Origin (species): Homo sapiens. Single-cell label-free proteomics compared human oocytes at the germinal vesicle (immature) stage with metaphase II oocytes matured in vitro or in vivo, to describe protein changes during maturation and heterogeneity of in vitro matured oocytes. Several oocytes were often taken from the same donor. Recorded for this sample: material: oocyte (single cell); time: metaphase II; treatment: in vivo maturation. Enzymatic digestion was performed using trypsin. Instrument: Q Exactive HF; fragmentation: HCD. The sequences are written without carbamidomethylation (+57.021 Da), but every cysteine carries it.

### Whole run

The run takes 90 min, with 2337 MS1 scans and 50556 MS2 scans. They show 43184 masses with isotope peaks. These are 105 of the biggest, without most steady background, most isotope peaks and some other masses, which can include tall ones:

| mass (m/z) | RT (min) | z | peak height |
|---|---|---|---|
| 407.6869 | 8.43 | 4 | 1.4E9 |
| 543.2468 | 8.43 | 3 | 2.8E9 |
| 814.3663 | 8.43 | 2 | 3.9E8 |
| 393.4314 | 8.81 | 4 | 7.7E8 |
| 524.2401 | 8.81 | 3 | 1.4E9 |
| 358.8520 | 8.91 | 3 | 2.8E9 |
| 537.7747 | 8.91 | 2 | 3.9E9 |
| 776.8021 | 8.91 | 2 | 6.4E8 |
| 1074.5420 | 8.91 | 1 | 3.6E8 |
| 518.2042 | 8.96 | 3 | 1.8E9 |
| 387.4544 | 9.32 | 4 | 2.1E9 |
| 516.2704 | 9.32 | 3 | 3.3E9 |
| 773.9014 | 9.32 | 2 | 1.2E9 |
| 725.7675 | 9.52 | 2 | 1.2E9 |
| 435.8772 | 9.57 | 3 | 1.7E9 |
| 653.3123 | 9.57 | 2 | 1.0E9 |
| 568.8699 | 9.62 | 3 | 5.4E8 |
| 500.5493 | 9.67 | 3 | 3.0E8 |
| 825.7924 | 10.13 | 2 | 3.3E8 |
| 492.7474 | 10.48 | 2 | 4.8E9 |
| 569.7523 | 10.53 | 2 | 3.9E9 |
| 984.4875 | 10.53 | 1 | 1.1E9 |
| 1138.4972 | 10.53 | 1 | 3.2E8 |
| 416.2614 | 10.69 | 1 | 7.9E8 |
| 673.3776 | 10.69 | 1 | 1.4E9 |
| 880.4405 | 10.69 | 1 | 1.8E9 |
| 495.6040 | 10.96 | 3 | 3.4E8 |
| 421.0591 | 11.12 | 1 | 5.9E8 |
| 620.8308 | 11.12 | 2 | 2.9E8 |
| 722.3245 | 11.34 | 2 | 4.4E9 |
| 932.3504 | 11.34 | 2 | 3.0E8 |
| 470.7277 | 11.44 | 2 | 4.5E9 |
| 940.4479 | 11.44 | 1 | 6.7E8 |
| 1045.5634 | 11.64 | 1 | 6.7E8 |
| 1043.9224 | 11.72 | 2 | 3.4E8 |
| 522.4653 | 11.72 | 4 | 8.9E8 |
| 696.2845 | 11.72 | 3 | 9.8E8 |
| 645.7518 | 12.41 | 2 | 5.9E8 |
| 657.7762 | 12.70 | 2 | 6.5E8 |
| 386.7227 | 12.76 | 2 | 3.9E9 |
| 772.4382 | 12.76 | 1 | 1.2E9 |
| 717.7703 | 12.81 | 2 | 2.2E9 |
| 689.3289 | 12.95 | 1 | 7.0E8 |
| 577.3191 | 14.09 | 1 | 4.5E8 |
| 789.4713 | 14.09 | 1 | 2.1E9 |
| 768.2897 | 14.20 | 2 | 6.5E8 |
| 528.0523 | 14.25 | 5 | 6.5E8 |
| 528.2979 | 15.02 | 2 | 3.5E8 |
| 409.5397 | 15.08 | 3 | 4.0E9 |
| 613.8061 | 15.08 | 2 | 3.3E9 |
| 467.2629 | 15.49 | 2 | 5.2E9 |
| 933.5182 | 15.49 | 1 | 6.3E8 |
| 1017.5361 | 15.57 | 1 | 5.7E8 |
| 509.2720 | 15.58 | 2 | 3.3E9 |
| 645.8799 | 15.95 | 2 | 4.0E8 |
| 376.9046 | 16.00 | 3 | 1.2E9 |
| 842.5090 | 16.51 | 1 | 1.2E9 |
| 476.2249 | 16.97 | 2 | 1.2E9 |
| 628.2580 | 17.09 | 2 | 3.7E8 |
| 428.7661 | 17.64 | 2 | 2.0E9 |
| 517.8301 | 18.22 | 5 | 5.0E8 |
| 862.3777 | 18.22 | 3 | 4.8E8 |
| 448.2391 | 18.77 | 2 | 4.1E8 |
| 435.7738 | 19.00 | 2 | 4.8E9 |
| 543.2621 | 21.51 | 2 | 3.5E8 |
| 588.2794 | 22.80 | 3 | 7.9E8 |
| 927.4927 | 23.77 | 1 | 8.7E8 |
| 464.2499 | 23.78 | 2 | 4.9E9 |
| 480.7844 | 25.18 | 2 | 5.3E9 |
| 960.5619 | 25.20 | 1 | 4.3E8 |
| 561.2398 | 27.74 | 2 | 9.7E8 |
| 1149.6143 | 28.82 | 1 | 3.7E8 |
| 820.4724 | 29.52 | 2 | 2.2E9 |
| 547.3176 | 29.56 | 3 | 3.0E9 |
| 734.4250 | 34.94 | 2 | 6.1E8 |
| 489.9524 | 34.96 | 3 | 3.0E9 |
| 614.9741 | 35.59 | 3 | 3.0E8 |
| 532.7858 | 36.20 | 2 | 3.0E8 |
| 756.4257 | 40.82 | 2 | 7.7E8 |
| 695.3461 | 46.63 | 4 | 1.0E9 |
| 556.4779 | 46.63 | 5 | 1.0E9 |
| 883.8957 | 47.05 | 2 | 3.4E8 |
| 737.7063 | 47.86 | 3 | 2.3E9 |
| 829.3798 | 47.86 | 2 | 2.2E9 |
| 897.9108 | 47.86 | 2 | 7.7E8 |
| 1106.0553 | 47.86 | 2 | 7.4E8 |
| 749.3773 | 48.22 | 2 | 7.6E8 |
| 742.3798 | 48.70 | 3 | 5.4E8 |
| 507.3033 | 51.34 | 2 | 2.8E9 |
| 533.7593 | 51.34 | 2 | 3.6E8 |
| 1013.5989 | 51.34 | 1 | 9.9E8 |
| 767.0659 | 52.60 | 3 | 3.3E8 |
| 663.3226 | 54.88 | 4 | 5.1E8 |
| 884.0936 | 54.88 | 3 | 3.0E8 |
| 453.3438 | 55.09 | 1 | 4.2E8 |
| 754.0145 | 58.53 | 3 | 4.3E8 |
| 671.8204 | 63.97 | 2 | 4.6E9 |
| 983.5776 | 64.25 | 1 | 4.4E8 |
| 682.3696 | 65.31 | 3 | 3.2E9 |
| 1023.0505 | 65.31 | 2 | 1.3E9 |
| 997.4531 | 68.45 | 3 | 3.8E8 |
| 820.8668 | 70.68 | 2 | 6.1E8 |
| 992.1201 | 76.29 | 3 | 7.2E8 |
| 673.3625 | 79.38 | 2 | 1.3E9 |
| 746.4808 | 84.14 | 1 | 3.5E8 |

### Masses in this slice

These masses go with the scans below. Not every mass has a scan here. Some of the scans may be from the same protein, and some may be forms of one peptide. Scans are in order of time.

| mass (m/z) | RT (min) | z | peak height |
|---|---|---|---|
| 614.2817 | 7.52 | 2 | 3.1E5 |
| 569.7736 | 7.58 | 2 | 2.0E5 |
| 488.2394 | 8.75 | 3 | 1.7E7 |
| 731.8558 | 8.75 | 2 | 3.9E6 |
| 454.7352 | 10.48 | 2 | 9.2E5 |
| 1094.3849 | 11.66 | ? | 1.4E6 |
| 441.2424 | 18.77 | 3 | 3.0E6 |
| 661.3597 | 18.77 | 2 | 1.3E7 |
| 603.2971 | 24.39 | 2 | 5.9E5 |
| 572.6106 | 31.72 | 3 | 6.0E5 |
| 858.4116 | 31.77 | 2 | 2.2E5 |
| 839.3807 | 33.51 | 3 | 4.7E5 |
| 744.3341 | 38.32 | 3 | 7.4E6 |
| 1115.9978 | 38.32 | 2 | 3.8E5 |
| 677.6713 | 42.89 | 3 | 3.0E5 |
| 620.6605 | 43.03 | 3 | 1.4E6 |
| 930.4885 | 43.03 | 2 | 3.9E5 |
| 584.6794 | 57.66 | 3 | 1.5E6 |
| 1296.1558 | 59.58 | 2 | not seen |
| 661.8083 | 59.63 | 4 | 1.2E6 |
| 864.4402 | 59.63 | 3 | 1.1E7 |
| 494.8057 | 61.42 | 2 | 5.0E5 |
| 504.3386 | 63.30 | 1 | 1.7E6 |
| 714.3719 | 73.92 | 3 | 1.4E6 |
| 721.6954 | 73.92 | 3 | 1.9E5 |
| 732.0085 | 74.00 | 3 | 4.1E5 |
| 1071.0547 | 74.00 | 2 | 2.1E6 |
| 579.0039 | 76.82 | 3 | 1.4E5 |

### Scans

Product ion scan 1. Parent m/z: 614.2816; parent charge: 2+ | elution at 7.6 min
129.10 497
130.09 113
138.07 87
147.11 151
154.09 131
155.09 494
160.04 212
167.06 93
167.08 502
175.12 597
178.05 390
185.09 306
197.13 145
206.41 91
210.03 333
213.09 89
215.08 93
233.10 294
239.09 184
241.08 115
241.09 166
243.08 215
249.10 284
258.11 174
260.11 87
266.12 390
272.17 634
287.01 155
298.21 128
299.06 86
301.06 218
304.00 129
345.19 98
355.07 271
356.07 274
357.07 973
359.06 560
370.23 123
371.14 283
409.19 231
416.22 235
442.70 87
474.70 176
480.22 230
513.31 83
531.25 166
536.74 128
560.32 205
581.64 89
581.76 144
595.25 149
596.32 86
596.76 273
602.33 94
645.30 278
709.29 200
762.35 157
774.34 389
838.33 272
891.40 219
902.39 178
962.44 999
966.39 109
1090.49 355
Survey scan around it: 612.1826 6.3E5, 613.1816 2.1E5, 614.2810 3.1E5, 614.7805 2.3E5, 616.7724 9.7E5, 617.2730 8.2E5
Top hit: HQAECALNER, confident, 99%
Labelled peaks:
* 175.12 = y1
* 602.33 = y5
* 762.35 = y6
* 891.40 = y7
* 962.44 = y8
* 1090.49 = y9
* 266.12 = b2
* 536.74 = y9-18^2
* 249.10 = b2-17

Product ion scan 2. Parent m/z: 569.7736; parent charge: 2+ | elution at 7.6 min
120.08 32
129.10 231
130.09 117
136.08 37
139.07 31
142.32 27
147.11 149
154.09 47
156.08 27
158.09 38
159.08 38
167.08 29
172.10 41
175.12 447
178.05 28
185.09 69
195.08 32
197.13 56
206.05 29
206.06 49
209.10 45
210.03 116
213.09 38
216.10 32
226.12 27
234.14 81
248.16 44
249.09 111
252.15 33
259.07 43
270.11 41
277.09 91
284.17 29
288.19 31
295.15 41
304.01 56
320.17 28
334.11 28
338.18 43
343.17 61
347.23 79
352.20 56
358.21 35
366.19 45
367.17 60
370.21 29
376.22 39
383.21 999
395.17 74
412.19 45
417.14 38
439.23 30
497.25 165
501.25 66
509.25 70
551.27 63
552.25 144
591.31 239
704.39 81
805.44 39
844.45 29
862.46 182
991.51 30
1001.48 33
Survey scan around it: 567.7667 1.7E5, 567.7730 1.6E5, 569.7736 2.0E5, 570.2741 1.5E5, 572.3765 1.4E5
Top hit: M(ox)EGTISQQTK, confident, 99%
Labelled peaks:
* 147.11 = y1
* 248.16 = y2
* 376.22 = y3
* 591.31 = y5
* 704.39 = y6
* 805.44 = y7
* 862.46 = y8
* 991.51 = y9
* 277.09 = b2
* 334.11 = b3
* 129.10 = y1-18
* 130.09 = y1-17
* 358.21 = y3-18
* 844.45 = y8-18
* 213.09 = b2-64
* 259.07 = b2-18
* 270.11 = b3-64
* 417.14 = b4-18
* 249.09 = a2

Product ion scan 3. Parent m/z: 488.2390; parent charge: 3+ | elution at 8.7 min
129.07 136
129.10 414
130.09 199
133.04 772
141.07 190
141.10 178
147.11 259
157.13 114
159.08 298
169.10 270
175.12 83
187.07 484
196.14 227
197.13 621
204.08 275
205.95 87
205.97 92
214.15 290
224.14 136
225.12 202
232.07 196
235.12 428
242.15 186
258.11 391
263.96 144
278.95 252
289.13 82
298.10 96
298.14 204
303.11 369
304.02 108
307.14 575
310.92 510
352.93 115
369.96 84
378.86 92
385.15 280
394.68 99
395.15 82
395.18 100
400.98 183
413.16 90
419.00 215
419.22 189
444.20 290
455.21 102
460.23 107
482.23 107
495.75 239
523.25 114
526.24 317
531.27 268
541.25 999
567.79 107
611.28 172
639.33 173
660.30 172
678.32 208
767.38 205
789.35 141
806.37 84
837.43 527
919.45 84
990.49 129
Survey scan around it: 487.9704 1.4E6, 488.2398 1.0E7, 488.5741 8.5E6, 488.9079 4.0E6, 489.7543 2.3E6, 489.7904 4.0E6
Top hit: QLCAALQHPHCK, confident, 99%
Labelled peaks:
* 147.11 = y1
* 307.14 = y2
* 444.20 = y3
* 541.25 = y4
* 678.32 = y5
* 806.37 = y6
* 919.45 = y7
* 460.23 = y7^2
* 990.49 = y8
* 495.75 = y8^2
* 531.27 = y9^2
* 611.28 = y10^2
* 242.15 = b2
* 129.10 = y1-18
* 130.09 = y1-17
* 289.13 = y2-18
* 523.25 = y4-18
* 789.35 = y6-17
* 395.18 = y6-17^2
* 224.14 = b2-18
* 225.12 = b2-17
* 385.15 = b3-17
* 455.21 = b4-18
* 526.24 = b5-18
* 639.33 = b6-18
* 767.38 = b7-18
* 214.15 = a2
* 482.23 = p-18^3
* 303.11 = CAA internal
* 395.15 = PHC internal
* 133.04 = immonium C(cam)

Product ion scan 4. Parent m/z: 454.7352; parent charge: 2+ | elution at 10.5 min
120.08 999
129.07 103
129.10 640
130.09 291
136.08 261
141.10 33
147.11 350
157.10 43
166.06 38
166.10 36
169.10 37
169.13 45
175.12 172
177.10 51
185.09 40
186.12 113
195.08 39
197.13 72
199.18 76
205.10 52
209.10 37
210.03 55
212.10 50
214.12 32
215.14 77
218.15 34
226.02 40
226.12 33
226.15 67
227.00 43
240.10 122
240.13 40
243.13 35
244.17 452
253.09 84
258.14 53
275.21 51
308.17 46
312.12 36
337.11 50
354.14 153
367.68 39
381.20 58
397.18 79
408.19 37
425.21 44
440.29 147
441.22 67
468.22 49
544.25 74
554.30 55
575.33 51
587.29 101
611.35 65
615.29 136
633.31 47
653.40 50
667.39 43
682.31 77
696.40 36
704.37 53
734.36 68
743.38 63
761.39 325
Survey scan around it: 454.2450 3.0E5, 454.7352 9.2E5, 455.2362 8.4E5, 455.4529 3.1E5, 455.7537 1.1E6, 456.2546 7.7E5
Top hit: (pyro)-QERFAFK, likely, 75%
Labelled peaks:
* 147.11 = y1
* 397.18 = b3
* 544.25 = b4
* 615.29 = b5
* 129.10 = y1-18
* 130.09 = y1-17
* 587.29 = a5
* 120.08 = immonium F

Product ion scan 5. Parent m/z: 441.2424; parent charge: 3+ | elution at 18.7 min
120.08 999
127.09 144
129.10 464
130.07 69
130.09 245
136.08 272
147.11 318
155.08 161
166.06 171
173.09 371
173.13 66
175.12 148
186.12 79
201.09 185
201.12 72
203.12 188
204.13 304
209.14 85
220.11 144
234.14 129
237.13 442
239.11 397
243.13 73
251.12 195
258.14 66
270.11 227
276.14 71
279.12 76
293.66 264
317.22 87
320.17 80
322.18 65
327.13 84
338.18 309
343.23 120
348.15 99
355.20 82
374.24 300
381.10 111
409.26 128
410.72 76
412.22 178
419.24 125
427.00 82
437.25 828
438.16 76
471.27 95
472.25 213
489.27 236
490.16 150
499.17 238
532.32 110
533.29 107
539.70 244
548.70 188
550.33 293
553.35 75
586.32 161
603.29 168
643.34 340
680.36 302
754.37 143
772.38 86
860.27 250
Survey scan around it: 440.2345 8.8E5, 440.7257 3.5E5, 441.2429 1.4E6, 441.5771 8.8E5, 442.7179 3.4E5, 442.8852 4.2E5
Top hit: HTVVLEGPDGIGK, confident, 99%
Labelled peaks:
* 147.11 = y1
* 204.13 = y2
* 317.22 = y3
* 374.24 = y4
* 489.27 = y5
* 586.32 = y6
* 293.66 = y6^2
* 643.34 = y7
* 322.18 = y7^2
* 772.38 = y8
* 239.11 = b2
* 338.18 = b3
* 437.25 = b4
* 550.33 = b5
* 129.10 = y1-18
* 130.09 = y1-17
* 186.12 = y2-18
* 754.37 = y8-18
* 320.17 = b3-18
* 419.24 = b4-18
* 532.32 = b5-18
* 409.26 = a4
* 270.11 = GPD internal
* 327.13 = GPDG internal

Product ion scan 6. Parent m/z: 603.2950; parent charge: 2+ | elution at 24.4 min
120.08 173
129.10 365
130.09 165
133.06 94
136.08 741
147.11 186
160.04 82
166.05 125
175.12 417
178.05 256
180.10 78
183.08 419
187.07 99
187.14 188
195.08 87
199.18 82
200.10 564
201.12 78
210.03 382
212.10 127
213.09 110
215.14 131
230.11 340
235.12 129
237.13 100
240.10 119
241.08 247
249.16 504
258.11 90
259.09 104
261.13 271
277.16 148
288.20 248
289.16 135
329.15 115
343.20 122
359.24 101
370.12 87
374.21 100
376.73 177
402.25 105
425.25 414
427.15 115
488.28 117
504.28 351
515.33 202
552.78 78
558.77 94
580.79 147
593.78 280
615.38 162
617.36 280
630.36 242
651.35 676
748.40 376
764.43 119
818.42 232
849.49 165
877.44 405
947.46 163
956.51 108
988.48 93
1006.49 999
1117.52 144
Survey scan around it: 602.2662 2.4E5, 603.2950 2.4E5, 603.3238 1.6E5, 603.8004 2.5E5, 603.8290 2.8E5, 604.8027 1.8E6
Top hit: AQEEMISELR, confident, 99%
Labelled peaks:
* 175.12 = y1
* 288.20 = y2
* 504.28 = y4
* 617.36 = y5
* 748.40 = y6
* 877.44 = y7
* 1006.49 = y8
* 200.10 = b2
* 329.15 = b3
* 988.48 = y8-18
* 1117.52 = y9-17
* 558.77 = y9-18^2
* 183.08 = b2-17

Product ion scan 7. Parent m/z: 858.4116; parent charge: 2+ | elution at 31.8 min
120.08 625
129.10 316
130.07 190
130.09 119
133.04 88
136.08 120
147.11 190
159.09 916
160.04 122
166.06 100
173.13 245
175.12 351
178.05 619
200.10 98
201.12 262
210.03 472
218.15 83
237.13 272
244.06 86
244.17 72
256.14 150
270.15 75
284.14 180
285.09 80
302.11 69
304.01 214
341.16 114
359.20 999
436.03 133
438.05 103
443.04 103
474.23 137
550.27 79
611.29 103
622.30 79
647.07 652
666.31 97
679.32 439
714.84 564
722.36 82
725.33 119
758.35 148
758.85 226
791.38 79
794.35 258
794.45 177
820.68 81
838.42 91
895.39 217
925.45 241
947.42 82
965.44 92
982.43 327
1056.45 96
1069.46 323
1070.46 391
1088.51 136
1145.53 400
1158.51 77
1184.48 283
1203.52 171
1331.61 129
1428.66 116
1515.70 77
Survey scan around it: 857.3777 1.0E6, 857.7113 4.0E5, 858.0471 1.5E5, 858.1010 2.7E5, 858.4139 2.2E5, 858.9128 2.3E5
Top hit: SLSPWGYSINHDPSR, confident, 99%
Labelled peaks:
* 175.12 = y1
* 359.20 = y3
* 474.23 = y4
* 611.29 = y5
* 725.33 = y6
* 838.42 = y7
* 925.45 = y8
* 1088.51 = y9
* 1145.53 = y10
* 1331.61 = y11
* 666.31 = y11^2
* 1428.66 = y12
* 714.84 = y12^2
* 1515.70 = y13
* 758.35 = y13^2
* 201.12 = b2
* 791.38 = b7
* 270.15 = b3-18
* 173.13 = a2
* 256.14 = PW-28 internal
* 284.14 = PW internal
* 341.16 = PWG internal
* 136.08 = immonium Y
* 159.09 = immonium W
* 758.85 = y13^2 M+1
Apparently also in the isolation window: NGAGLHTASSCFWDSSTDGSCTVR (3+), giving b6 550.27, y5 622.30, y6 679.32, b8 722.36, y7 794.35, y8 895.39, y9 982.43, b11 1056.45, y10 1069.46, y11 1184.48, b12 1203.52

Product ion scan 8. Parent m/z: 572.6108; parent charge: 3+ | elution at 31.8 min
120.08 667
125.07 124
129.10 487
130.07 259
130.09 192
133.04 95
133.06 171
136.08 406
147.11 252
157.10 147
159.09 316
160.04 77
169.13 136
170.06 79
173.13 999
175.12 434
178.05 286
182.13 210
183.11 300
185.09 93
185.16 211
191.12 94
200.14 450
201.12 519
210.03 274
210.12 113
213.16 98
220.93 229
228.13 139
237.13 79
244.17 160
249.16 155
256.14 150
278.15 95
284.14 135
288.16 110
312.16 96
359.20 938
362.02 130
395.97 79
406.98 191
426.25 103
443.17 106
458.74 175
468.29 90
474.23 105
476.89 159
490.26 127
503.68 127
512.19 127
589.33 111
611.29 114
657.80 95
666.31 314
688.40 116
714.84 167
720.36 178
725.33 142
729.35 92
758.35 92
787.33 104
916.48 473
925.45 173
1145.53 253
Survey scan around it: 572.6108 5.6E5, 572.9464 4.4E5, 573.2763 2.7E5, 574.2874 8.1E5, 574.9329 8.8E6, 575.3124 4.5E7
The same neutral mass as scan 7, at another charge and at about the same time. The peaks in common include scan 7's y4, y5, y6, y8, y10, y11^2, y12^2 and y13^2.
Top hit: SLSPWGYSINHDPSR, confident, 99%
Labelled peaks:
* 175.12 = y1
* 359.20 = y3
* 474.23 = y4
* 611.29 = y5
* 725.33 = y6
* 925.45 = y8
* 1145.53 = y10
* 666.31 = y11^2
* 714.84 = y12^2
* 476.89 = y12^3
* 758.35 = y13^2
* 201.12 = b2
* 288.16 = b3
* 657.80 = y11-17^2
* 183.11 = b2-18
* 173.13 = a2
* 136.08 = immonium Y
* 159.09 = immonium W

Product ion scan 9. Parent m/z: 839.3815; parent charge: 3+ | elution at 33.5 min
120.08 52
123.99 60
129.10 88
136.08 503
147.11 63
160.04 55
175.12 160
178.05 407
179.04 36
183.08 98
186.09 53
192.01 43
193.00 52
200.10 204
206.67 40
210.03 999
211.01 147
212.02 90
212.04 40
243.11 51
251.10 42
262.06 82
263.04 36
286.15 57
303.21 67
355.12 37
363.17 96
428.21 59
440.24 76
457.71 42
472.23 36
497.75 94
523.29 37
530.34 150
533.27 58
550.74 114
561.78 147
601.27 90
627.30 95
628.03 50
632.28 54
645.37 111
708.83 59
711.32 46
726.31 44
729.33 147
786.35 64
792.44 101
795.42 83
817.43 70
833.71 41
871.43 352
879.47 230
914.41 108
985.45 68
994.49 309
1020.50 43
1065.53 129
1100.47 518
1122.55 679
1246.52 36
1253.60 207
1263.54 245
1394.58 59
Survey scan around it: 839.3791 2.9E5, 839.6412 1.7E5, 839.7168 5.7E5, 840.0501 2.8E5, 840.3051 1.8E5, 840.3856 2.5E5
Top hit: ERWEQGQADYMGADSFDNIKR, confident, 99%
Labelled peaks:
* 175.12 = y1
* 303.21 = y2
* 530.34 = y4
* 645.37 = y5
* 792.44 = y6
* 879.47 = y7
* 440.24 = y7^2
* 994.49 = y8
* 497.75 = y8^2
* 1065.53 = y9
* 533.27 = y9^2
* 1122.55 = y10
* 561.78 = y10^2
* 1253.60 = y11
* 627.30 = y11^2
* 708.83 = y12^2
* 286.15 = b2
* 472.23 = b3
* 601.27 = b4
* 729.33 = b5
* 786.35 = b6
* 914.41 = b7
* 457.71 = b7^2
* 985.45 = b8
* 1100.47 = b9
* 550.74 = b9^2
* 1263.54 = b10
* 632.28 = b10^2
* 1394.58 = b11
* 726.31 = b12^2
* 711.32 = b5-18
* 1246.52 = b10-17
* 833.71 = p-17^3
* 186.09 = QG internal
* 200.10 = QA internal
* 120.08 = immonium F
* 136.08 = immonium Y

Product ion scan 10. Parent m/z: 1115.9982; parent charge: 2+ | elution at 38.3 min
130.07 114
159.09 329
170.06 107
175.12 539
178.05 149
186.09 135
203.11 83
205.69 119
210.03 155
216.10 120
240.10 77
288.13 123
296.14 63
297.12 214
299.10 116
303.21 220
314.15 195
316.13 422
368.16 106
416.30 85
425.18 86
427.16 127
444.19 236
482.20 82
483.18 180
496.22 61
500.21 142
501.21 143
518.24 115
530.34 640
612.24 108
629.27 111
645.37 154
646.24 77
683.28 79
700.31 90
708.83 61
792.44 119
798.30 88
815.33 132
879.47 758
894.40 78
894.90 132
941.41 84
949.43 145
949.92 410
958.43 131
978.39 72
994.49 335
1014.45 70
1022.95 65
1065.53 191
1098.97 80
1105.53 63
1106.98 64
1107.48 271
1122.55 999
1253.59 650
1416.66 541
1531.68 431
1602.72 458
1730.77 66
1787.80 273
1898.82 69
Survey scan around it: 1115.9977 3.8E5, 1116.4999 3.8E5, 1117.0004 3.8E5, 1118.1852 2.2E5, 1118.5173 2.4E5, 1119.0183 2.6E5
Against scan 9, the neutral mass is about 285.14 Da lighter. The peaks in common include that scan's y5, y6, y7, y8, y9, y10, y11 and y12^2. Moved by the same mass: scan 9's b4 to 316.13 (b2 here), b5 to 444.19 (b3 here), b6 to 501.21 (b4 here), b7 to 629.27 (b5 here), b8 to 700.31 (b6 here).
Top hit: WEQGQADYMGADSFDNIKR, confident, 99%
Labelled peaks:
* 175.12 = y1
* 303.21 = y2
* 416.30 = y3
* 530.34 = y4
* 645.37 = y5
* 792.44 = y6
* 879.47 = y7
* 994.49 = y8
* 1065.53 = y9
* 1122.55 = y10
* 1253.59 = y11
* 1416.66 = y12
* 708.83 = y12^2
* 1531.68 = y13
* 1602.72 = y14
* 1730.77 = y15
* 1787.80 = y16
* 894.40 = y16^2
* 958.43 = y17^2
* 1022.95 = y18^2
* 316.13 = b2
* 444.19 = b3
* 501.21 = b4
* 629.27 = b5
* 700.31 = b6
* 815.33 = b7
* 978.39 = b8
* 1105.53 = y10-17
* 1898.82 = y17-17
* 949.43 = y17-18^2
* 949.92 = y17-17^2
* 1014.45 = y18-17^2
* 427.16 = b3-17
* 612.24 = b5-17
* 683.28 = b6-17
* 798.30 = b7-17
* 288.13 = a2
* 1106.98 = p-18^2
* 1107.48 = p-17^2
* 186.09 = QG internal
* 314.15 = QGQ internal
* 159.09 = immonium W
* 894.90 = y16^2 M+1

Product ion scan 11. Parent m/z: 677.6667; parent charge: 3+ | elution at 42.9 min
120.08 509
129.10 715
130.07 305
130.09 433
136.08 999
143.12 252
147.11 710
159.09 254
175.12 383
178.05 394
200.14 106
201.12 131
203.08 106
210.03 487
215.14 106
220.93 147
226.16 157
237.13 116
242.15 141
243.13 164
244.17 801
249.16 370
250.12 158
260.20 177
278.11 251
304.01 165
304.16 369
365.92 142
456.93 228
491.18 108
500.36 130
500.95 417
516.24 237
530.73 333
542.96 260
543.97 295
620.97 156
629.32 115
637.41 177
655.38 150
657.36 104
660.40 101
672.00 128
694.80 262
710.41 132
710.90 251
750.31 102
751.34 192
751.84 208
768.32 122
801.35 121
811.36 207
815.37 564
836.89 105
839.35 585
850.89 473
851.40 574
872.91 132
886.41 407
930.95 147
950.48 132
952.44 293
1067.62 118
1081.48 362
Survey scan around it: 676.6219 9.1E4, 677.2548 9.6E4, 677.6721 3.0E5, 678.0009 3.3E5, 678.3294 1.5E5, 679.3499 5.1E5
Top hit: AVGPHQFLGDQEAIQAAIK with a calcium ion in place of two protons (+37.947 Da) (unlocalised), possible, 40%
Labelled peaks:
* 147.11 = y1
* 260.20 = y2
* 930.95 = y17^2
* 620.97 = y17^3
* 530.73 = b10^2
* 694.80 = b13^2
* 751.34 = b14^2
* 815.37 = b15^2
* 850.89 = b16^2
* 886.41 = b17^2
* 129.10 = y1-18
* 130.09 = y1-17
* 143.12 = a2
* 200.14 = a3
* 672.00 = p-17^3
* 120.08 = immonium F
* 751.84 = b14^2 M+1
* 851.40 = b16^2 M+1

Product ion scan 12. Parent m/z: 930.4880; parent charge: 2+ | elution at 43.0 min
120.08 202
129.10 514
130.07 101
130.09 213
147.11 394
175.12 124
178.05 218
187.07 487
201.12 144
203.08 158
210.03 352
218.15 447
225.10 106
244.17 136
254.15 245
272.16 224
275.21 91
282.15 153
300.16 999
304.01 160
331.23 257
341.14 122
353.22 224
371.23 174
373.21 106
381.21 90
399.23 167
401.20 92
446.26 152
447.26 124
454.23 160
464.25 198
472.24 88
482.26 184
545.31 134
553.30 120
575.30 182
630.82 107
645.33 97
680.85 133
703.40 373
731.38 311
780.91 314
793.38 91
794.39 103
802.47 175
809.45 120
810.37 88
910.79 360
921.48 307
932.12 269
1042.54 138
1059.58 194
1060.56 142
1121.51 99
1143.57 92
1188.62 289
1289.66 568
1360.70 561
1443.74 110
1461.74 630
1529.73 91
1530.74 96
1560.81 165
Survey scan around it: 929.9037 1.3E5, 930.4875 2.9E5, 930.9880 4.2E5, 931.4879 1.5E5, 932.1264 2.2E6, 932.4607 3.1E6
Top hit: EGIVTATEQEVKEDIAK, confident, 99%
Labelled peaks:
* 147.11 = y1
* 218.15 = y2
* 331.23 = y3
* 446.26 = y4
* 575.30 = y5
* 703.40 = y6
* 802.47 = y7
* 1188.62 = y10
* 1289.66 = y11
* 645.33 = y11^2
* 1360.70 = y12
* 680.85 = y12^2
* 1461.74 = y13
* 731.38 = y13^2
* 1560.81 = y14
* 780.91 = y14^2
* 187.07 = b2
* 300.16 = b3
* 399.23 = b4
* 1529.73 = b14
* 129.10 = y1-18
* 130.09 = y1-17
* 201.12 = y2-17
* 1042.54 = y9-17
* 1443.74 = y13-18
* 282.15 = b3-18
* 381.21 = b4-18
* 482.26 = b5-18
* 553.30 = b6-18
* 272.16 = a3
* 371.23 = a4
* 921.48 = p-18^2
* 373.21 = VTAT internal
* 472.24 = VKED internal
* 1530.74 = b14 M+1

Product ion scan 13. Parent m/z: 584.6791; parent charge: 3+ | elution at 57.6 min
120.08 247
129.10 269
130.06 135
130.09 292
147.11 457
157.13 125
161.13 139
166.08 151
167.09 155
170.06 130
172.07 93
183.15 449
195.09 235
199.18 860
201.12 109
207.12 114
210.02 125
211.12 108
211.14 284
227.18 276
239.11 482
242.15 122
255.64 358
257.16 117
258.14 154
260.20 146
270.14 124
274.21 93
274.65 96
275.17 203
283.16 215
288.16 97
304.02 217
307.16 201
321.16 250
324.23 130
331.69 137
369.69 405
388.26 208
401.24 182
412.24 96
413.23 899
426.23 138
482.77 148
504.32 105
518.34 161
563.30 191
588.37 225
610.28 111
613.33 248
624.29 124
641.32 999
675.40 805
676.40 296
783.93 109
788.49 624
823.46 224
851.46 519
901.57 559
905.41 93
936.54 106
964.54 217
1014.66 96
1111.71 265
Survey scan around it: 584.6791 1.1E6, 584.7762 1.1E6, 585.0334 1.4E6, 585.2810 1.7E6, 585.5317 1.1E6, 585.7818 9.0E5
Top hit: QRQPMPIILSSLLQK, confident, 99%
Labelled peaks:
* 147.11 = y1
* 275.17 = y2
* 388.26 = y3
* 588.37 = y5
* 675.40 = y6
* 788.49 = y7
* 901.57 = y8
* 1014.66 = y9
* 1111.71 = y10
* 413.23 = b3
* 207.12 = b3^2
* 255.64 = b4^2
* 641.32 = b5
* 321.16 = b5^2
* 369.69 = b6^2
* 851.46 = b7
* 426.23 = b7^2
* 964.54 = b8
* 482.77 = b8^2
* 129.10 = y1-18
* 130.09 = y1-17
* 257.16 = y2-18
* 258.14 = y2-17
* 624.29 = b5-17
* 613.33 = a5
* 823.46 = a7
* 936.54 = a8
* 183.15 = PI-28 internal
* 199.18 = II-28 internal
* 201.12 = LS internal
* 211.14 = PI internal
* 227.18 = II internal
* 242.15 = LQ internal
* 270.14 = LSS-18 internal
* 288.16 = LSS internal
* 324.23 = PII internal
* 401.24 = ILSS internal

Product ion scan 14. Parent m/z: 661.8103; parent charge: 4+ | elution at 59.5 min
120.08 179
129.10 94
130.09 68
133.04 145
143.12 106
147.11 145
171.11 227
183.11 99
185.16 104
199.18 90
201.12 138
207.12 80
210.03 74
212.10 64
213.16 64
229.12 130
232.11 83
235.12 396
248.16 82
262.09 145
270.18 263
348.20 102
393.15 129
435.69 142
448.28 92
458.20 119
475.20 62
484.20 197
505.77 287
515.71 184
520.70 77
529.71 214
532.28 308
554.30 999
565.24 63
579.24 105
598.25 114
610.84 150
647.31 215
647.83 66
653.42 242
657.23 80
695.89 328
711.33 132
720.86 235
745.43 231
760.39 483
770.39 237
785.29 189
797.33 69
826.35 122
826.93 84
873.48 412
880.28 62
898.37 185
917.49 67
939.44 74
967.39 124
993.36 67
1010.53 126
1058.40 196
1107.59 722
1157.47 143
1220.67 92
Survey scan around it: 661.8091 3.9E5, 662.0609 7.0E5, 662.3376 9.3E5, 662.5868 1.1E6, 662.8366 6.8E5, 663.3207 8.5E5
Top hit: LDPNGEAEILVFGRPSYQEDTIK plus an iron(III) ion in place of three protons (+52.911 Da), site not determined, possible, 40%
Labelled peaks:
* 147.11 = y1
* 720.86 = y12^2
* 770.39 = y13^2
* 826.93 = y14^2
* 229.12 = b2
* 129.10 = y1-18
* 130.09 = y1-17
* 201.12 = a2
* 120.08 = immonium F

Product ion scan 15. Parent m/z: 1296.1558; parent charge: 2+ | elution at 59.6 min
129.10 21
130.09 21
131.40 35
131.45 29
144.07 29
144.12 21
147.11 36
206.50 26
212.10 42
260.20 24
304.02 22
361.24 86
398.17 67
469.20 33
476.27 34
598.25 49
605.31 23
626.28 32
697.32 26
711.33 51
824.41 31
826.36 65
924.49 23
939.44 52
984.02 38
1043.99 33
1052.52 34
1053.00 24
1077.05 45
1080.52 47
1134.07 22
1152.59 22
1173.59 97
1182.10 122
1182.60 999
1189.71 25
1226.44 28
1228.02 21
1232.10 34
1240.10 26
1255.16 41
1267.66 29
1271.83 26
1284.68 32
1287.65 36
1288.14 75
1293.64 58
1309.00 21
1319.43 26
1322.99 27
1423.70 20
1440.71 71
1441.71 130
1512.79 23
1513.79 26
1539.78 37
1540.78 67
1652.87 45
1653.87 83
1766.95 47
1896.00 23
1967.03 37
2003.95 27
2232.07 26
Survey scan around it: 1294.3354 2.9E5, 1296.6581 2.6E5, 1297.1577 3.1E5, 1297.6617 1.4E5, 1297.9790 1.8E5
Top hit: LDPNGEAEILVFGRPSYQEDTIK, confident, 99%
Labelled peaks:
* 147.11 = y1
* 260.20 = y2
* 361.24 = y3
* 476.27 = y4
* 605.31 = y5
* 1080.52 = y9
* 1293.64 = y11
* 1440.71 = y12
* 1539.78 = y13
* 1652.87 = y14
* 1182.10 = y21^2
* 626.28 = b6
* 697.32 = b7
* 826.36 = b8
* 939.44 = b9
* 1052.52 = b10
* 129.10 = y1-18
* 130.09 = y1-17
* 1423.70 = y12-17
* 1173.59 = y21-17^2
* 1287.65 = p-17^2
* 398.17 = PNGE internal
* 469.20 = PNGEA internal
* 598.25 = PNGEAE internal
* 1288.14 = p-17^2 M+1
* 1540.78 = y13 M+1
* 1653.87 = y14 M+1

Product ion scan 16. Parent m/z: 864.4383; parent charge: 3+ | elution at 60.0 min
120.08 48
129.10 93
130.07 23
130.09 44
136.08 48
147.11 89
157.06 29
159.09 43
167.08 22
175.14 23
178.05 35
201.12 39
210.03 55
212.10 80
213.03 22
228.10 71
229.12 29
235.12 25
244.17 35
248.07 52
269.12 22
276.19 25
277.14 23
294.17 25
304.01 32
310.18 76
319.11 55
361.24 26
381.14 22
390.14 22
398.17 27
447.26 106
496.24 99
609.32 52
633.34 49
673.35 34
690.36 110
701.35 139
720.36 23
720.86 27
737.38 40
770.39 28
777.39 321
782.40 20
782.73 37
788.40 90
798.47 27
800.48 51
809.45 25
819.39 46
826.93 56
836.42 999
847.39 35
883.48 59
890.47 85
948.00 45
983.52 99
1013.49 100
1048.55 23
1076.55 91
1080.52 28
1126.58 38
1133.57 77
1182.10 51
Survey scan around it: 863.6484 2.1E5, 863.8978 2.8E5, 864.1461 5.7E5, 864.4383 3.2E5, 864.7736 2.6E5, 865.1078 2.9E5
Same neutral mass as scan 15, at another charge and at about the same time. Shared peaks include that scan's y1, y3, y9 and y21^2.
Top hit: LDPNGEAEILVFGRPSYQEDTIK, confident, 99%
Labelled peaks:
* 147.11 = y1
* 361.24 = y3
* 1080.52 = y9
* 720.86 = y12^2
* 770.39 = y13^2
* 826.93 = y14^2
* 883.48 = y15^2
* 948.00 = y16^2
* 983.52 = y17^2
* 1076.55 = y19^2
* 1133.57 = y20^2
* 1182.10 = y21^2
* 788.40 = y21^3
* 229.12 = b2
* 129.10 = y1-18
* 130.09 = y1-17
* 201.12 = a2
* 269.12 = PNG internal
* 398.17 = PNGE internal
* 120.08 = immonium F
* 136.08 = immonium Y

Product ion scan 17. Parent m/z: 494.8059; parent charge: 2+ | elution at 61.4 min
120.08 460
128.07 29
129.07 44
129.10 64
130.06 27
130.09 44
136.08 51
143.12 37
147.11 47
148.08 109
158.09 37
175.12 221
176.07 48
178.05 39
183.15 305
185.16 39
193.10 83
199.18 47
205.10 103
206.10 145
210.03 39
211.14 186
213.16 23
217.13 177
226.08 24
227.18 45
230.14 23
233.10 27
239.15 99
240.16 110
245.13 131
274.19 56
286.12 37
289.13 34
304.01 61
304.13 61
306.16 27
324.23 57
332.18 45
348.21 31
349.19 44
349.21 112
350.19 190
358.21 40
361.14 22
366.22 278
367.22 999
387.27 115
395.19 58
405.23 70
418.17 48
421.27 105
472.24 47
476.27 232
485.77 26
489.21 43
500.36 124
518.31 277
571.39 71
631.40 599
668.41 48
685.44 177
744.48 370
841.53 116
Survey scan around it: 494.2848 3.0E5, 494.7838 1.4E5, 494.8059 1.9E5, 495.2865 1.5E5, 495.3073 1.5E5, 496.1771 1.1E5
Top hit: FPIILVMR, confident, 99%
Labelled peaks:
* 175.12 = y1
* 306.16 = y2
* 405.23 = y3
* 518.31 = y4
* 631.40 = y5
* 744.48 = y6
* 841.53 = y7
* 421.27 = y7^2
* 245.13 = b2
* 358.21 = b3
* 158.09 = y1-17
* 289.13 = y2-17
* 217.13 = a2
* 324.23 = PII internal
* 120.08 = immonium F

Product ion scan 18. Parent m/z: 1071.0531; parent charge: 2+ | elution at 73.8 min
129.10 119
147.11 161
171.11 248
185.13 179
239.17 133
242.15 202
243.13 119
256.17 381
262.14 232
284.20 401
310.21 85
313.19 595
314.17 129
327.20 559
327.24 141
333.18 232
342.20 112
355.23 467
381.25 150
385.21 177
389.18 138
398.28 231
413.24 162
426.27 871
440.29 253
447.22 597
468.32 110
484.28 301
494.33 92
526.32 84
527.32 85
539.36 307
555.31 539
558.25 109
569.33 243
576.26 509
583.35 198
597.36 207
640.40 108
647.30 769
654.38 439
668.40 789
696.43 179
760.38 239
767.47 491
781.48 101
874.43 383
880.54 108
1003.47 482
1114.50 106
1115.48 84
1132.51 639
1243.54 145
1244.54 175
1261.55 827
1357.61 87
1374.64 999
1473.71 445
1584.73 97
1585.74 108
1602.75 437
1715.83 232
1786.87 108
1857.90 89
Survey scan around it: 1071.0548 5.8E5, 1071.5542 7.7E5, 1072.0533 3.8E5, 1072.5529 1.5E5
Top hit: VAIAALEVLEEENLAENADK, confident, 99%
Labelled peaks:
* 147.11 = y1
* 262.14 = y2
* 333.18 = y3
* 447.22 = y4
* 576.26 = y5
* 647.30 = y6
* 760.38 = y7
* 874.43 = y8
* 1003.47 = y9
* 1132.51 = y10
* 1261.55 = y11
* 1374.64 = y12
* 1473.71 = y13
* 1602.75 = y14
* 1715.83 = y15
* 1786.87 = y16
* 1857.90 = y17
* 171.11 = b2
* 284.20 = b3
* 355.23 = b4
* 426.27 = b5
* 539.36 = b6
* 668.40 = b7
* 767.47 = b8
* 880.54 = b9
* 129.10 = y1-18
* 558.25 = y5-18
* 1114.50 = y10-18
* 1115.48 = y10-17
* 1243.54 = y11-18
* 1357.61 = y12-17
* 1584.73 = y14-18
* 327.24 = a4
* 398.28 = a5
* 640.40 = a7
* 185.13 = AI internal
* 243.13 = LE internal
* 256.17 = AIA internal
* 314.17 = ALE internal
* 327.20 = AIAA internal
* 342.20 = LEV internal
* 385.21 = AALE internal
* 413.24 = ALEV internal
* 1244.54 = y11-18 M+1
* 1585.74 = y14-18 M+1

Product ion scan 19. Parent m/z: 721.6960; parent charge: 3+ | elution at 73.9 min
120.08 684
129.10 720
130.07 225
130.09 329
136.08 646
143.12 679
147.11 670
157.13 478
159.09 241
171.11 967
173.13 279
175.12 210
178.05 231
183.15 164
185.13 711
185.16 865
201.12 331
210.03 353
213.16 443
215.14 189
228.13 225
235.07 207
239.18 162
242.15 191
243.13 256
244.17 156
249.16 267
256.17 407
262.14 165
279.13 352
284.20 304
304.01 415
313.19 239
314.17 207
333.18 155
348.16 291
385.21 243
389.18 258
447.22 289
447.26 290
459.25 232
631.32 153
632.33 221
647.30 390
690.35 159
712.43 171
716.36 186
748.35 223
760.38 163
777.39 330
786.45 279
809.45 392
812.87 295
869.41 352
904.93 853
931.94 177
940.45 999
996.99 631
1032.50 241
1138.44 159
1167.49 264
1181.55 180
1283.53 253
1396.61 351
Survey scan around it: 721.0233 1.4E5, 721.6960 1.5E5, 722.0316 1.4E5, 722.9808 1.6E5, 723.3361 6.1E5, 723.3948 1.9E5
Compared with scan 18, this peptide measures about 21.97 Da heavier. Shared peaks include that scan's b2, b3, y1, y2, y3, y4, y6 and y7. Shifted by that mass: scan 18's y11 to 1283.53, y12 to 1396.61.
Top hit: VAIAALEVLEEENLAENADK plus a sodium ion in place of a proton (+21.982 Da), site not determined, probable, 90%
Labelled peaks:
* 147.11 = y1
* 262.14 = y2
* 333.18 = y3
* 447.22 = y4
* 647.30 = y6
* 760.38 = y7
* 1283.53 = y11
* 1396.61 = y12
* 748.35 = y13^2
* 812.87 = y14^2
* 869.41 = y15^2
* 904.93 = y16^2
* 940.45 = y17^2
* 996.99 = y18^2
* 1032.50 = y19^2
* 171.11 = b2
* 284.20 = b3
* 129.10 = y1-18
* 130.09 = y1-17
* 143.12 = a2
* 256.17 = AIA internal
* 314.17 = ALE internal
* 385.21 = AALE internal

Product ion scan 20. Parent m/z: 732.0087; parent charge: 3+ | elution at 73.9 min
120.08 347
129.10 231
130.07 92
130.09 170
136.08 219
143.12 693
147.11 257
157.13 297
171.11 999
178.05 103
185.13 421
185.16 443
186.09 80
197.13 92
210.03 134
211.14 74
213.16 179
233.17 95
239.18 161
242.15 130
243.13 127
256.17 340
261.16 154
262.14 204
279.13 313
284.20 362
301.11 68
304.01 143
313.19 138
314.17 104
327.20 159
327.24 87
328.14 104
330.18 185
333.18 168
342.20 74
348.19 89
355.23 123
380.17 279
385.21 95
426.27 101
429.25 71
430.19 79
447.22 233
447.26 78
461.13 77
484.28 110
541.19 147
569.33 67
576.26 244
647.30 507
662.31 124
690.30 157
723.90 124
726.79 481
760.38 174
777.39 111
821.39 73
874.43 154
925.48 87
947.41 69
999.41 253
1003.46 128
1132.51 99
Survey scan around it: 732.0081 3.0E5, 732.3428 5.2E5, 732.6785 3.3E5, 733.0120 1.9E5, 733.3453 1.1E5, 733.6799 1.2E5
Relative to scan 18, the neutral mass is about 52.91 Da heavier. The peaks in common include scan 18's y3, y4, y5, y6, y7, y8, y9 and y10.
Top hit: VAIAALEVLEEENLAENADK with an iron(III) ion in place of three protons (+52.911 Da) (unlocalised), probable, 90%
Labelled peaks:
* 147.11 = y1
* 262.14 = y2
* 333.18 = y3
* 447.22 = y4
* 576.26 = y5
* 647.30 = y6
* 760.38 = y7
* 874.43 = y8
* 1003.46 = y9
* 1132.51 = y10
* 171.11 = b2
* 284.20 = b3
* 355.23 = b4
* 426.27 = b5
* 129.10 = y1-18
* 130.09 = y1-17
* 430.19 = y4-17
* 947.41 = y17-17^2
* 143.12 = a2
* 327.24 = a4
* 256.17 = AIA internal
* 301.11 = NAD internal
* 314.17 = LAE internal
* 327.20 = AIAA internal
* 342.20 = VLE internal

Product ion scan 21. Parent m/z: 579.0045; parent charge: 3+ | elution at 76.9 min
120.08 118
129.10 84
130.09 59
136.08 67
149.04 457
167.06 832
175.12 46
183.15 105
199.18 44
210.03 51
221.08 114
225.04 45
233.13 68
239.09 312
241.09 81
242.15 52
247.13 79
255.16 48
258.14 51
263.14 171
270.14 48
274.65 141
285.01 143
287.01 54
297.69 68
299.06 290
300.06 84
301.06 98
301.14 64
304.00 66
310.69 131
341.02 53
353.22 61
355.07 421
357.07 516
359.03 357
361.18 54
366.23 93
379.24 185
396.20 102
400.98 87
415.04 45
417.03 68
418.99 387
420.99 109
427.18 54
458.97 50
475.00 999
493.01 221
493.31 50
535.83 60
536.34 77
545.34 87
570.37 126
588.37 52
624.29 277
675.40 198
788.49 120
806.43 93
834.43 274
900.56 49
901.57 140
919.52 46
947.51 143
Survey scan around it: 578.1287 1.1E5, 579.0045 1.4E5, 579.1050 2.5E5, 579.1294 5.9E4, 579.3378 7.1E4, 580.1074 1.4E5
Compared with scan 13, the neutral mass is about 17.02 Da lighter. The peaks in common include that scan's y5, y6, y7 and y8. Moved by the same mass, divided by the ion's charge: that scan's b3 to 396.20, b4^2 to 247.13, b5 to 624.29, b6^2 to 361.18, b7 to 834.43.
Top hit: (pyro)-QRQPMPIILSSLLQK, confident, 99%
Labelled peaks:
* 588.37 = y5
* 675.40 = y6
* 788.49 = y7
* 901.57 = y8
* 396.20 = b3
* 247.13 = b4^2
* 624.29 = b5
* 361.18 = b6^2
* 834.43 = b7
* 947.51 = b8
* 129.10 = y1-18
* 130.09 = y1-17
* 258.14 = y2-17
* 570.37 = y5-18
* 806.43 = a7
* 919.52 = a8

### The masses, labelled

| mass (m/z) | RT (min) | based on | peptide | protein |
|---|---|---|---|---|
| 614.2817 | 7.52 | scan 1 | HQAECALNER | NCK2 |
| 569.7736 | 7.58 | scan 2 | M(ox)EGTISQQTK | CIT |
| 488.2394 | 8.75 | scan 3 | QLCAALQHPHCK | NLRP9 |
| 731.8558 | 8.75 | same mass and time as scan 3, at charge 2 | QLCAALQHPHCK | NLRP9 |
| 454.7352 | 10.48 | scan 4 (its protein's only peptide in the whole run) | (pyro)-QERFAFK (uncertain) | PPP1R3B, if the peptide is right (rests on one peptide) |
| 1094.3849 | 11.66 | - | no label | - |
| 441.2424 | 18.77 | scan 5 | HTVVLEGPDGIGK | NLRP9 |
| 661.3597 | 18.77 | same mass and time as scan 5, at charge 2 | HTVVLEGPDGIGK | NLRP9 |
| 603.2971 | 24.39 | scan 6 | AQEEMISELR | CIT |
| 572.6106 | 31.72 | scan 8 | SLSPWGYSINHDPSR | IL17B |
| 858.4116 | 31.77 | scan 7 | SLSPWGYSINHDPSR | IL17B |
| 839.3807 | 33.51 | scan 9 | ERWEQGQADYMGADSFDNIKR | GYG1 |
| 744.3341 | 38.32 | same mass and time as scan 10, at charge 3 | WEQGQADYMGADSFDNIKR | GYG1 |
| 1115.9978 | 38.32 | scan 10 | WEQGQADYMGADSFDNIKR | GYG1 |
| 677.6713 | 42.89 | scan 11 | AVGPHQFLGDQEAIQAAIK and a calcium ion in place of two protons (+37.947 Da), position not fixed by the fragments (only a guess) | BPGM, if the peptide is right |
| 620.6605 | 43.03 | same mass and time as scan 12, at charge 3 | EGIVTATEQEVKEDIAK | TRAP1 |
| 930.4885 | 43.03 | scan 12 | EGIVTATEQEVKEDIAK | TRAP1 |
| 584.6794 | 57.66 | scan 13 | QRQPMPIILSSLLQK | NLRP9 |
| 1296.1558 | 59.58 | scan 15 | LDPNGEAEILVFGRPSYQEDTIK | KHDC3L |
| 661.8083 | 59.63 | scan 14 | LDPNGEAEILVFGRPSYQEDTIK, carrying an iron(III) ion in place of three protons (+52.911 Da) at an undetermined site (only a guess) | KHDC3L, if the peptide is right |
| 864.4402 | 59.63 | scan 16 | LDPNGEAEILVFGRPSYQEDTIK | KHDC3L |
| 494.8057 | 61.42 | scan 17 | FPIILVMR | OOSP4A |
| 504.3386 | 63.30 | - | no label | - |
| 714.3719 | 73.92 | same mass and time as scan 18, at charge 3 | VAIAALEVLEEENLAENADK | OAT |
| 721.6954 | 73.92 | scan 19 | VAIAALEVLEEENLAENADK, carrying a sodium ion in place of a proton (+21.982 Da) at an undetermined site | OAT |
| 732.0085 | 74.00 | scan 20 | VAIAALEVLEEENLAENADK + an iron(III) ion in place of three protons (+52.911 Da) (site open) | OAT |
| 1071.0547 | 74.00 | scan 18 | VAIAALEVLEEENLAENADK | OAT |
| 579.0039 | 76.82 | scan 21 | (pyro)-QRQPMPIILSSLLQK | NLRP9 |

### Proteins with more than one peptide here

- Scans 2 and 6: 2 peptides of Citron Rho-interacting kinase (CIT, O14578). These scans cover residues 804-813 and 1212-1221 of its 2027 residues.
- Scans 3, 5, 13 and 21: 3 peptides of NACHT, LRR and PYD domains-containing protein 9 (NLRP9, Q7RTR0). These scans cover residues 146-158, 249-263 and 875-886 of its 991 residues.
- Scans 9 and 10: 2 peptides of Glycogenin-1 (GYG1, P46976). These scans cover residues 323-343 of its 350 residues.